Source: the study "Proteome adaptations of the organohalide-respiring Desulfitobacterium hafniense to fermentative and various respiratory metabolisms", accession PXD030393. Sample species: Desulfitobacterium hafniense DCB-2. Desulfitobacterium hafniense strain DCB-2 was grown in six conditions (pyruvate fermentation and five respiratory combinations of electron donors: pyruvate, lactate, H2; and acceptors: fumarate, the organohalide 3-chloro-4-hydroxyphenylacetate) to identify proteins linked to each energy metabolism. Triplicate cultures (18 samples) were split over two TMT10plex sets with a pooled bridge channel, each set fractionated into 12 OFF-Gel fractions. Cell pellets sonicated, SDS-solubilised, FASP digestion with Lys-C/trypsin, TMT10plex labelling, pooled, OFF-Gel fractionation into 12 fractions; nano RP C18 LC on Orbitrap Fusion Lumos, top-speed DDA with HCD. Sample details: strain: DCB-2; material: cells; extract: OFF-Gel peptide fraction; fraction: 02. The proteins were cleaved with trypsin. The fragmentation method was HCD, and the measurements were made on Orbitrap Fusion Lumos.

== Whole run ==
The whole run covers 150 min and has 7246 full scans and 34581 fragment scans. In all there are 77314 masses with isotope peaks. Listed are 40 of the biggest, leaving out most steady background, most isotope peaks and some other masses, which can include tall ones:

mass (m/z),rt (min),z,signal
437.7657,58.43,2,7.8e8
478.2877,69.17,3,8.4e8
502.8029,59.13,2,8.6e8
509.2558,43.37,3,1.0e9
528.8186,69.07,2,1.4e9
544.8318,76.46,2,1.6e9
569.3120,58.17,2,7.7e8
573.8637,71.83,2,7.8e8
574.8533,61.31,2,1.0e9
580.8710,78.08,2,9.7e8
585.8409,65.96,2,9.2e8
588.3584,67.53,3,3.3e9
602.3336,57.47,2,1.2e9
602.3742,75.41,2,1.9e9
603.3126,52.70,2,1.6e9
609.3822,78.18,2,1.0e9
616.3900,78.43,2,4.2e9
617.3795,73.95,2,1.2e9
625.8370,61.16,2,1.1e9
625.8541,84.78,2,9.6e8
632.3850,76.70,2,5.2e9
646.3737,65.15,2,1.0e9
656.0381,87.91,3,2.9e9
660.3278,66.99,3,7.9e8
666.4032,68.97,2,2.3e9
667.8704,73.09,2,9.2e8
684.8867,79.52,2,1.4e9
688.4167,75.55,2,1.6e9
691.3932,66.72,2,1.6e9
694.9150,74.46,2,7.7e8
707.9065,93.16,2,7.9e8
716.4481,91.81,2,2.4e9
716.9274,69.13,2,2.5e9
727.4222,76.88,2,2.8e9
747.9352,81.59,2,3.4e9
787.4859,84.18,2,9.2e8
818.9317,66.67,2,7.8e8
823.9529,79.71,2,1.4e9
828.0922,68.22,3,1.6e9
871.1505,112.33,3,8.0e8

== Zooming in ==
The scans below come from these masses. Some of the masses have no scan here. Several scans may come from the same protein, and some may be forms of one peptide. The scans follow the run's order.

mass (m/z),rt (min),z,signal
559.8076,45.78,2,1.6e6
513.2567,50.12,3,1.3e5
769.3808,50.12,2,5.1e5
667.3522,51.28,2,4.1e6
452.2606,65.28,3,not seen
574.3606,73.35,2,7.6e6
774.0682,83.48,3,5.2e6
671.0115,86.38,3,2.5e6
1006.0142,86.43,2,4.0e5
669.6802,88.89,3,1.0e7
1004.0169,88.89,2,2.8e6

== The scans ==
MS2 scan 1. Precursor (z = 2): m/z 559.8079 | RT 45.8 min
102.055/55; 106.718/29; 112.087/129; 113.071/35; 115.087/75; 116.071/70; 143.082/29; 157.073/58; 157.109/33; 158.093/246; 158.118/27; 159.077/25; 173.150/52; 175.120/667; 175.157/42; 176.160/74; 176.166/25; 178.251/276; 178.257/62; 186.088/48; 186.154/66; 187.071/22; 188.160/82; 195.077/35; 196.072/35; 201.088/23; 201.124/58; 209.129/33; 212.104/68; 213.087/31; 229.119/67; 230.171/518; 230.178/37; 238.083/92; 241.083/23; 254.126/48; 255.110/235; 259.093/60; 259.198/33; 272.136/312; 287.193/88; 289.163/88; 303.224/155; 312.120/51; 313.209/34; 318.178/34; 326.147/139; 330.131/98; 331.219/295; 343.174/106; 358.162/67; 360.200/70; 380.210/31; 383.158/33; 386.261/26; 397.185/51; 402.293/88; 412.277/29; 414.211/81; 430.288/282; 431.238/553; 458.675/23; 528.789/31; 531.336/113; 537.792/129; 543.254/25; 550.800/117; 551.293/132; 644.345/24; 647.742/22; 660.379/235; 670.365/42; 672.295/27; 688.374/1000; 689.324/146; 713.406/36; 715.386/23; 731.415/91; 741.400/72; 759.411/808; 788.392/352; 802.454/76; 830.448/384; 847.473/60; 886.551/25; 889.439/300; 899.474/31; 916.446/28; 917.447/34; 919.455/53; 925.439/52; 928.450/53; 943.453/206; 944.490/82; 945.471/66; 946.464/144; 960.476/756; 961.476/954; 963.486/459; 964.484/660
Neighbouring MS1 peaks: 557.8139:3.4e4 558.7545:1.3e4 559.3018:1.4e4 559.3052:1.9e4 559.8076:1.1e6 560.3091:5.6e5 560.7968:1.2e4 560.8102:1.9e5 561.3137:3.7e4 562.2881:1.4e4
Ion assignments: imm(E) at 102.06 | imm(R-NH3) at 112.09 | internal AA-CO at 115.09 | internal AA at 143.08 | y1-H2O at 157.11 | y1-NH3 at 158.09 | y1 at 175.12 | internal AN at 186.09 | internal EA at 201.09 | internal VE-CO at 201.12 | internal VE at 229.12 | intact tag at 230.17 | internal EE-H2O at 241.08 | internal EE at 259.09 | y2-NH3 at 272.14 | y2 at 289.16 | a1 at 303.22 | internal EEA-H2O at 312.12 | internal EEA at 330.13 | b1 at 331.22 | y3-NH3 at 343.17 | internal VEE at 358.16 | y3 at 360.20 | a2 at 402.29 | b2-H2O at 412.28 | y4-NH3 at 414.21 | b2 at 430.29 | y4 at 431.24 | a3 at 531.34 | y5-NH3 at 543.25 | parent-H2O++ at 550.80 | parent-NH3++ at 551.29 | a4 at 660.38 | b4-H2O at 670.37 | y6-NH3 at 672.30 | b4 at 688.37 | y6 at 689.32 | a5 at 731.42 | b5-H2O at 741.40 | b5 at 759.41 | y7 at 788.39 | a6 at 802.45 | b6 at 830.45 | b7 at 944.49
Ranking:
  (tmt)-TVEEAANR 99%
Source protein: 33 kDa chaperonin (hslO, B8FS68)

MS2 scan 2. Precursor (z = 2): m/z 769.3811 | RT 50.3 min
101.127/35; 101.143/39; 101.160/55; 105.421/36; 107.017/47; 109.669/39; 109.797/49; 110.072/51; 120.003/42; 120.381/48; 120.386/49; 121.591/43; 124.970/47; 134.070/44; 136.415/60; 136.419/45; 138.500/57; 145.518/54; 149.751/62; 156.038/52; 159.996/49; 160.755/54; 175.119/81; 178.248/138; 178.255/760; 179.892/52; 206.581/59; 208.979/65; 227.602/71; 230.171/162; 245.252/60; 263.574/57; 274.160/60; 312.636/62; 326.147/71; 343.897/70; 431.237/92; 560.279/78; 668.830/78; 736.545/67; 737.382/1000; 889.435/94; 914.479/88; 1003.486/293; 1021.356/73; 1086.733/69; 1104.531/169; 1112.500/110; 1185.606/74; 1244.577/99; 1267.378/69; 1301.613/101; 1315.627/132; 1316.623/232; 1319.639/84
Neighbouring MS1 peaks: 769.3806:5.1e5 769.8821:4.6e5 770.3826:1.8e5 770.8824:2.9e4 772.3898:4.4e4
Ion assignments: y1 at 175.12 | intact tag at 230.17 | y4 at 431.24 | y5 at 560.28 | parent-CH4SO++ at 737.38 | y8 at 889.44 | b7-CH4SO at 914.48 | y9 at 1003.49 | y10 at 1104.53
Ranking:
  (tmt)-GM(ox)TNTVEEAANR 90%
Source protein: 33 kDa chaperonin (hslO, B8FS68)

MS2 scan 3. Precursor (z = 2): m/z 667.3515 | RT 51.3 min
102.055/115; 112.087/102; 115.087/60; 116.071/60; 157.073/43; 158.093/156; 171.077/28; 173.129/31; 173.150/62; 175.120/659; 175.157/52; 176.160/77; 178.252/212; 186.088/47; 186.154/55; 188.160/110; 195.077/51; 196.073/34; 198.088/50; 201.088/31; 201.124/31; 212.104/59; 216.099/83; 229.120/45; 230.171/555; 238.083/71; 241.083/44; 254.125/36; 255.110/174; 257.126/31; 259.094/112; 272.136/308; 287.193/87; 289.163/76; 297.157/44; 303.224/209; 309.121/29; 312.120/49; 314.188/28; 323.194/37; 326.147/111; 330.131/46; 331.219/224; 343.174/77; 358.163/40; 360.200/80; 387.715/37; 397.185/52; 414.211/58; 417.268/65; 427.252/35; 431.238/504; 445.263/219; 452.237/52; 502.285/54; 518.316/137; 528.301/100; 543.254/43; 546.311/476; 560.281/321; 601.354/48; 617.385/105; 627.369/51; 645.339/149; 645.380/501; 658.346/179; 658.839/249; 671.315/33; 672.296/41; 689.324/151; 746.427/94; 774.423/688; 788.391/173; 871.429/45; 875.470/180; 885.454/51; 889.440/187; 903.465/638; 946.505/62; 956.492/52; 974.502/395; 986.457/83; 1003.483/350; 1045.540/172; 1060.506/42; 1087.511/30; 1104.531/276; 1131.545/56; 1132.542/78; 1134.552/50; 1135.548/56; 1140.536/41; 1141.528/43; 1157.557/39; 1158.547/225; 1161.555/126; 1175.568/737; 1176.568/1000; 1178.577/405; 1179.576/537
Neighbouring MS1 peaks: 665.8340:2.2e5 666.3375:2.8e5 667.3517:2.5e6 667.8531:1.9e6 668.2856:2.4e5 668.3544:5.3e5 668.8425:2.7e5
Against scan 1, the neutral mass is about 215.09 Da heavier. The peaks in common include that scan's b1, y1, y2, y3, y4, y6 and y7. Moved by the same mass: that scan's b2 to 645.38 (b4 here), b4 to 903.47 (b6 here), b5 to 974.50 (b7 here), b6 to 1045.54 (b8 here).
Ion assignments: imm(E) at 102.06 | imm(R-NH3) at 112.09 | y1-NH3 at 158.09 | internal TV-CO at 173.13 | y1 at 175.12 | internal AN at 186.09 | internal NT-H2O at 198.09 | internal EA at 201.09 | internal TV at 201.12 | internal NT at 216.10 | internal VE at 229.12 | intact tag at 230.17 | internal EE-H2O at 241.08 | internal AAN at 257.13 | internal EE at 259.09 | y2-NH3 at 272.14 | y2 at 289.16 | a1 at 303.22 | internal EEA-H2O at 312.12 | internal EEA at 330.13 | b1 at 331.22 | y3-NH3 at 343.17 | internal VEE at 358.16 | y3 at 360.20 | y4-NH3 at 414.21 | a2 at 417.27 | b2-H2O at 427.25 | y4 at 431.24 | b2 at 445.26 | a3 at 518.32 | b3-H2O at 528.30 | y5-NH3 at 543.25 | b3 at 546.31 | y5 at 560.28 | a4 at 617.39 | b4-H2O at 627.37 | b4 at 645.38 | parent-H2O++ at 658.35 | parent-NH3++ at 658.84 | y6-H2O at 671.32 | y6-NH3 at 672.30 | y6 at 689.32 | a5 at 746.43 | b5 at 774.42 | y7 at 788.39 | y8-H2O at 871.43 | a6 at 875.47 | b6-H2O at 885.45 | y8 at 889.44 | b6 at 903.47 | a7 at 946.51 | b7-H2O at 956.49 | b7 at 974.50 | y9-NH3 at 986.46 | y9 at 1003.48 | b8 at 1045.54
Ranking:
  (tmt)-TNTVEEAANR 99%
Source protein: 33 kDa chaperonin (hslO, B8FS68)

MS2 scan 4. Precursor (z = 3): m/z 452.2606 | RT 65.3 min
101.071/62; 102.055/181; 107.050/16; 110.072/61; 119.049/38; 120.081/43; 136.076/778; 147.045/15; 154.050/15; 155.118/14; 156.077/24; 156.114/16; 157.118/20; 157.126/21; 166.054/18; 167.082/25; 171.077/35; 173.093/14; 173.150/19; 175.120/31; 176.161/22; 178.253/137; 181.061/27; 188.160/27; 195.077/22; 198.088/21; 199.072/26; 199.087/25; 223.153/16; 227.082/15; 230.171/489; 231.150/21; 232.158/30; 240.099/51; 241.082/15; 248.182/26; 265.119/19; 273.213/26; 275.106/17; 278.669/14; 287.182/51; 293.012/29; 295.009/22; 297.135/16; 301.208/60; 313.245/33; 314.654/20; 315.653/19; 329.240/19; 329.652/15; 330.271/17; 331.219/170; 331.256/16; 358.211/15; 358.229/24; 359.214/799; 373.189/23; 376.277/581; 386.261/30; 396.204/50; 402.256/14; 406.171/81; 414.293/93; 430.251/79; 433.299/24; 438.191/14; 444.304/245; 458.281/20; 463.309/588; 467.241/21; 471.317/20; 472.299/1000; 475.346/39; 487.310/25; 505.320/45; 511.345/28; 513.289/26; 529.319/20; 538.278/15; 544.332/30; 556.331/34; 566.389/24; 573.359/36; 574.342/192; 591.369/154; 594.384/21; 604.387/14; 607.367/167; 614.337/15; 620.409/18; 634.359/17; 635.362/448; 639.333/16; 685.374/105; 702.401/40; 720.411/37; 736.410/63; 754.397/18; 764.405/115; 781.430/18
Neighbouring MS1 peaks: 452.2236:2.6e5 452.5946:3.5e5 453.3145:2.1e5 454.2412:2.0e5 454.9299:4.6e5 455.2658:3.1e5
Ion assignments: imm(Q) at 101.07 | imm(E) at 102.06 | imm(Y) at 136.08 | y2-H2O++ at 223.15 | intact tag at 230.17 | y2++ at 232.16 | y3-H2O++ at 287.18 | a1 at 331.22 | b1 at 359.21 | y1 at 376.28 | a2 at 444.30 | y2 at 463.31 | b2 at 472.30 | y3-H2O at 573.36 | y3-NH3 at 574.34 | y3 at 591.37 | a3 at 607.37 | b3 at 635.36 | y4-H2O at 702.40 | y4 at 720.41 | a4 at 736.41 | b4 at 764.41
Ranking:
  (tmt)-ELYEQSK(tmt) 98%
Source protein: 33 kDa chaperonin (hslO, B8FS68)

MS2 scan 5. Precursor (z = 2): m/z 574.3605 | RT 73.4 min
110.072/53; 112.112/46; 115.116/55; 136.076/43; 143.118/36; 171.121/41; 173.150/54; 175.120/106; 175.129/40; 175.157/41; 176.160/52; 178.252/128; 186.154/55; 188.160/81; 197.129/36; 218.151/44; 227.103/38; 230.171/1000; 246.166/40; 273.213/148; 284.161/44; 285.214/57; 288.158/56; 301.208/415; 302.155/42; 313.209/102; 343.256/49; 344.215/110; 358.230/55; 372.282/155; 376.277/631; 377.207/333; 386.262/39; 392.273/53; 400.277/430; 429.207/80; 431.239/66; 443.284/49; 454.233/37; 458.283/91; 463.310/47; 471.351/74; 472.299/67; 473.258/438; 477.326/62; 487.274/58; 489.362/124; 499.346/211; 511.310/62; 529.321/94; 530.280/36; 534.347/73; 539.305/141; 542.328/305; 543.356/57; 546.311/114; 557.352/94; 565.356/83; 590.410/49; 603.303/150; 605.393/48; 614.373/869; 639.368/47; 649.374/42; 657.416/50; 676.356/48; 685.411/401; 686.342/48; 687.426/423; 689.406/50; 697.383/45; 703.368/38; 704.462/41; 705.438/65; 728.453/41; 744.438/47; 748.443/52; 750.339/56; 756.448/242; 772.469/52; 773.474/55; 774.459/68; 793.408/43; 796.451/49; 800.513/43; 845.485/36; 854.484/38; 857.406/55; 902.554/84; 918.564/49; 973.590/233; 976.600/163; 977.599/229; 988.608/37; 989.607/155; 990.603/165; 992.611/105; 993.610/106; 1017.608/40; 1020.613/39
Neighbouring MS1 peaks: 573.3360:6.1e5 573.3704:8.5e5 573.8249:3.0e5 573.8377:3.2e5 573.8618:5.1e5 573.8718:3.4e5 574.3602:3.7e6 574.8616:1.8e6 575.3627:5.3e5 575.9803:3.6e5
Ion assignments: intact tag at 230.17 | b1 at 343.26 | a2 at 372.28 | y1 at 376.28 | b2 at 400.28 | y2 at 463.31 | a3 at 471.35 | b3 at 499.35 | y3 at 534.35 | parent-H2O++ at 565.36 | b4 at 614.37 | y4 at 649.37 | a5 at 657.42 | b5 at 685.41 | y5 at 748.44
Ranking:
  (tmt)-LGVDASK(tmt) 98%
Source protein: Molybdopterin oxidoreductase (Dhaf_1956, B8FR81)

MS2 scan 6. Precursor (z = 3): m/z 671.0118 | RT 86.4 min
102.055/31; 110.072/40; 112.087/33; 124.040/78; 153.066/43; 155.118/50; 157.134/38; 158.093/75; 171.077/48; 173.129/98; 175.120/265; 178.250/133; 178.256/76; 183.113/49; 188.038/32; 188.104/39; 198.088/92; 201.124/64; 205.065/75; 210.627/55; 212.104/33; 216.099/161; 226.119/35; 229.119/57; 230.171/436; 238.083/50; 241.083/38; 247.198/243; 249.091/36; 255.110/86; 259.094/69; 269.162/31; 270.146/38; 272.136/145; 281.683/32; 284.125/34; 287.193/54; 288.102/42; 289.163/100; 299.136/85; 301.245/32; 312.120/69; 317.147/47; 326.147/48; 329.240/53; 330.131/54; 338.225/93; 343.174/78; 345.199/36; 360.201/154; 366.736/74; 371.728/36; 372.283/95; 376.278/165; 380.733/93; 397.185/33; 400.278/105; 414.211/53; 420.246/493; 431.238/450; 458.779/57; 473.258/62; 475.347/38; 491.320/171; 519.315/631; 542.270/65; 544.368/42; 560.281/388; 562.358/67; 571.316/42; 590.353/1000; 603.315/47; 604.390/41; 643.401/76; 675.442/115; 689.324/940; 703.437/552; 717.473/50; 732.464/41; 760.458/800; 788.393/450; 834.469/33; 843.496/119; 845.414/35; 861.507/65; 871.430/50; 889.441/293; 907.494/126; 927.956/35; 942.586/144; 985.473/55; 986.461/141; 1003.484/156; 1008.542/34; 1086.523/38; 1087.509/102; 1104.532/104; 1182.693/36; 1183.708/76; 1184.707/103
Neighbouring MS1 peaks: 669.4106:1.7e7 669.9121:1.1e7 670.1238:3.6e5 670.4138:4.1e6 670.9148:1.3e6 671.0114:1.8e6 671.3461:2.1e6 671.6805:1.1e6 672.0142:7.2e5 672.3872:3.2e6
Relative to scan 2, the neutral mass is about 473.27 Da heavier. Recurring here: that scan's y1, y4, y5, y8, y9 and y10.
Ion assignments: imm(E) at 102.06 | imm(R-NH3) at 112.09 | y1-NH3 at 158.09 | internal TV-CO at 173.13 | y1 at 175.12 | internal TV-H2O at 183.11 | internal TN-CO at 188.10 | internal TN-H2O at 198.09 | internal TV at 201.12 | internal GM(ox) at 205.07 | internal TN at 216.10 | internal VE at 229.12 | intact tag at 230.17 | internal EE-H2O at 241.08 | internal M(ox)T at 249.09 | internal EE at 259.09 | y2-NH3 at 272.14 | y2 at 289.16 | internal TNT-H2O at 299.14 | internal EEA-H2O at 312.12 | internal TNT at 317.15 | internal EEA at 330.13 | y3-NH3 at 343.17 | y3 at 360.20 | y4-NH3 at 414.21 | b1 at 420.25 | y4 at 431.24 | a2 at 491.32 | b2 at 519.32 | y5-H2O at 542.27 | y5 at 560.28 | a3 at 562.36 | b3 at 590.35 | a4 at 675.44 | y6 at 689.32 | b4 at 703.44 | a5 at 732.46 | b5 at 760.46 | y7 at 788.39 | b6-CH4SO at 843.50 | y8-H2O at 871.43 | y8 at 889.44 | b6 at 907.49 | y9-H2O at 985.47 | y9-NH3 at 986.46 | y9 at 1003.48 | b7 at 1008.54 | y10-H2O at 1086.52 | y10-NH3 at 1087.51 | y10 at 1104.53
Ranking:
  (tmt)-W(kyn)VALGM(ox)TNTVEEAANR 90%
Source protein: 33 kDa chaperonin (hslO, B8FS68)

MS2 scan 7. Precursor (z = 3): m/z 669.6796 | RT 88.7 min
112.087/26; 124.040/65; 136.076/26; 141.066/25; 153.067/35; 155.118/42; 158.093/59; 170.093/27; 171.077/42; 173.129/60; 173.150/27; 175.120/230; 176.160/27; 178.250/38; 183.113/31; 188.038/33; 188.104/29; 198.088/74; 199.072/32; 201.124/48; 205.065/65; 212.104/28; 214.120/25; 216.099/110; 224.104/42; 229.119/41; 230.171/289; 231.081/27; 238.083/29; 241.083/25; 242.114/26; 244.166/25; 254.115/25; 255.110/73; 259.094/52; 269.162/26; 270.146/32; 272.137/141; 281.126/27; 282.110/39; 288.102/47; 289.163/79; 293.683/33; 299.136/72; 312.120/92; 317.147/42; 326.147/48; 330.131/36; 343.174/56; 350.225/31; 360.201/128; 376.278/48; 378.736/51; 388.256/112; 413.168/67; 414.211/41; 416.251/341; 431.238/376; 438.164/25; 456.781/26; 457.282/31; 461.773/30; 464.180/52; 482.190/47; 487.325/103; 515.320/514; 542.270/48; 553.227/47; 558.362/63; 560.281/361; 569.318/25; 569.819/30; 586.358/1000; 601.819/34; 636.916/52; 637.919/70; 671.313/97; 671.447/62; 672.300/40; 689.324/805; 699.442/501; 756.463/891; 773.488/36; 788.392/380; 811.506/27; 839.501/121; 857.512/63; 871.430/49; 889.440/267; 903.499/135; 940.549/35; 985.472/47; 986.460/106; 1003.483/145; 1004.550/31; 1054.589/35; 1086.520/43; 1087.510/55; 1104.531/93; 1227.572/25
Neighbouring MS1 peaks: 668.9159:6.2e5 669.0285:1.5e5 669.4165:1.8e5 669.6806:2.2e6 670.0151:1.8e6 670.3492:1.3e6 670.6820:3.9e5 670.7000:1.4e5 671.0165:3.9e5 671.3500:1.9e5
Against scan 6, this peptide measures about 4.00 Da lighter. The peaks in common include that scan's y3, y4, y5, y6, y7, y8, y9 and y10. Moved by the same mass: scan 6's b1 to 416.25, b2 to 515.32, b3 to 586.36, b4 to 699.44, b5 to 756.46.
Ion assignments: imm(R-NH3) at 112.09 | y1-NH3 at 158.09 | internal TV-CO at 173.13 | y1 at 175.12 | internal TV-H2O at 183.11 | internal TN-CO at 188.10 | internal TN-H2O at 198.09 | internal TV at 201.12 | internal GM(ox) at 205.07 | internal TN at 216.10 | internal VE at 229.12 | intact tag at 230.17 | internal EE-H2O at 241.08 | internal EE at 259.09 | y2-NH3 at 272.14 | y2 at 289.16 | internal TNT-H2O at 299.14 | internal EEA-H2O at 312.12 | internal TNT at 317.15 | internal EEA at 330.13 | y3-NH3 at 343.17 | y3 at 360.20 | a1 at 388.26 | y4-NH3 at 414.21 | b1 at 416.25 | y4 at 431.24 | internal M(ox)TNT at 464.18 | a2 at 487.33 | b2 at 515.32 | y5-H2O at 542.27 | a3 at 558.36 | y5 at 560.28 | b3 at 586.36 | y6-H2O at 671.31 | a4 at 671.45 | y6-NH3 at 672.30 | y6 at 689.32 | b4 at 699.44 | b5 at 756.46 | y7 at 788.39 | b6-CH4SO at 839.50 | y8-H2O at 871.43 | y8 at 889.44 | b6 at 903.50 | b7-CH4SO at 940.55 | y9-H2O at 985.47 | y9-NH3 at 986.46 | y9 at 1003.48 | b7 at 1004.55 | b8-CH4SO at 1054.59 | y10-H2O at 1086.52 | y10-NH3 at 1087.51 | y10 at 1104.53
Ranking:
  (tmt)-WVALGM(ox)TNTVEEAANR 99%
Source protein: 33 kDa chaperonin (hslO, B8FS68)

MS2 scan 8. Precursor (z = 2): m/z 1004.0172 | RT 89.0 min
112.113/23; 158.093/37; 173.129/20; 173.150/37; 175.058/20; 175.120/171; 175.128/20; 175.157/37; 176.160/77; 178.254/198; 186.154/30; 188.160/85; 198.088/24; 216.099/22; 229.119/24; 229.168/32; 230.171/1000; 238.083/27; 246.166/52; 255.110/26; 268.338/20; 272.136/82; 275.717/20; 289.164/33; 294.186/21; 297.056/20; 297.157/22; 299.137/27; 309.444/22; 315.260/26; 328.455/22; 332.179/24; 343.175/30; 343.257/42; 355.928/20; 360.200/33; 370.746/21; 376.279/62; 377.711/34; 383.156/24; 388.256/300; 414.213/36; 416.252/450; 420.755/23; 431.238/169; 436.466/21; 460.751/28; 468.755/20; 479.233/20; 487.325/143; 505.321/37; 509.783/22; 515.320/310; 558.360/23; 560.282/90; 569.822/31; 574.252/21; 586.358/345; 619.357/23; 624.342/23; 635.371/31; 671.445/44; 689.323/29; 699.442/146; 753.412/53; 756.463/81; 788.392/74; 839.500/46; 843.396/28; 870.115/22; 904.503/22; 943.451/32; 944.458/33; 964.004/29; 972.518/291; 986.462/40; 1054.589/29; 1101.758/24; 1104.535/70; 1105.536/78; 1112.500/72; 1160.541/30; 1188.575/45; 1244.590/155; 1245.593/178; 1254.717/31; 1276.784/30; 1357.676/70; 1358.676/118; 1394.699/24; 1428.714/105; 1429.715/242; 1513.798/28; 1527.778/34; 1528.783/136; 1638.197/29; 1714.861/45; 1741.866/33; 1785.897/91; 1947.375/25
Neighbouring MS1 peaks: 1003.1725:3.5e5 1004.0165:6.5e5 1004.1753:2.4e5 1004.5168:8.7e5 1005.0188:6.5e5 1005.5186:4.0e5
Same neutral mass as scan 7, at another charge and at about the same time. Shared peaks include scan 7's y1, y2, y3, y4, y5, y6, y7 and y10.
Ion assignments: y1-NH3 at 158.09 | y1 at 175.12 | intact tag at 230.17 | y2-NH3 at 272.14 | y2 at 289.16 | y3-NH3 at 343.18 | y3 at 360.20 | a1 at 388.26 | y4-NH3 at 414.21 | b1 at 416.25 | y4 at 431.24 | a2 at 487.33 | b2 at 515.32 | a3 at 558.36 | y5 at 560.28 | b3 at 586.36 | a4 at 671.45 | y6 at 689.32 | b4 at 699.44 | b5 at 756.46 | y7 at 788.39 | b6-CH4SO at 839.50 | y9-NH3 at 986.46 | b8-CH4SO at 1054.59 | y10 at 1104.54 | y10 isotope at 1105.54 | y12-CH4SO at 1244.59 | y12-CH4SO isotope at 1245.59 | b10-CH4SO at 1254.72 | y13-CH4SO at 1357.68 | y14-CH4SO at 1428.71 | y15-CH4SO at 1527.78
Ranking:
  (tmt)-WVALGM(ox)TNTVEEAANR 99%
Source protein: 33 kDa chaperonin (hslO, B8FS68)

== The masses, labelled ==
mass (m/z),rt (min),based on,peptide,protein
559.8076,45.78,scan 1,(tmt)-TVEEAANR,hslO
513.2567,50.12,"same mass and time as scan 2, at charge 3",(tmt)-GM(ox)TNTVEEAANR,hslO
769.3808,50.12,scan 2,(tmt)-GM(ox)TNTVEEAANR,hslO
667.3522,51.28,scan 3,(tmt)-TNTVEEAANR,hslO
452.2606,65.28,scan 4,(tmt)-ELYEQSK(tmt),hslO
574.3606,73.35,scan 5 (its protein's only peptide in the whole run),(tmt)-LGVDASK(tmt),Molybdopterin oxidoreductase (B8FR81) (rests on one peptide)
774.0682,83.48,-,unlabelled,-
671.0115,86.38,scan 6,(tmt)-W(kyn)VALGM(ox)TNTVEEAANR,hslO
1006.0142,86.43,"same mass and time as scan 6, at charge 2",(tmt)-W(kyn)VALGM(ox)TNTVEEAANR,hslO
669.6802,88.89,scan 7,(tmt)-WVALGM(ox)TNTVEEAANR,hslO
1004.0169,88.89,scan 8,(tmt)-WVALGM(ox)TNTVEEAANR,hslO

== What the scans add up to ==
- Scans 1, 2, 3, 4, 6, 7 and 8: 5 peptides of 33 kDa chaperonin (hslO, B8FS68). These scans cover residues 21-36 and 288-294 of its 294 residues.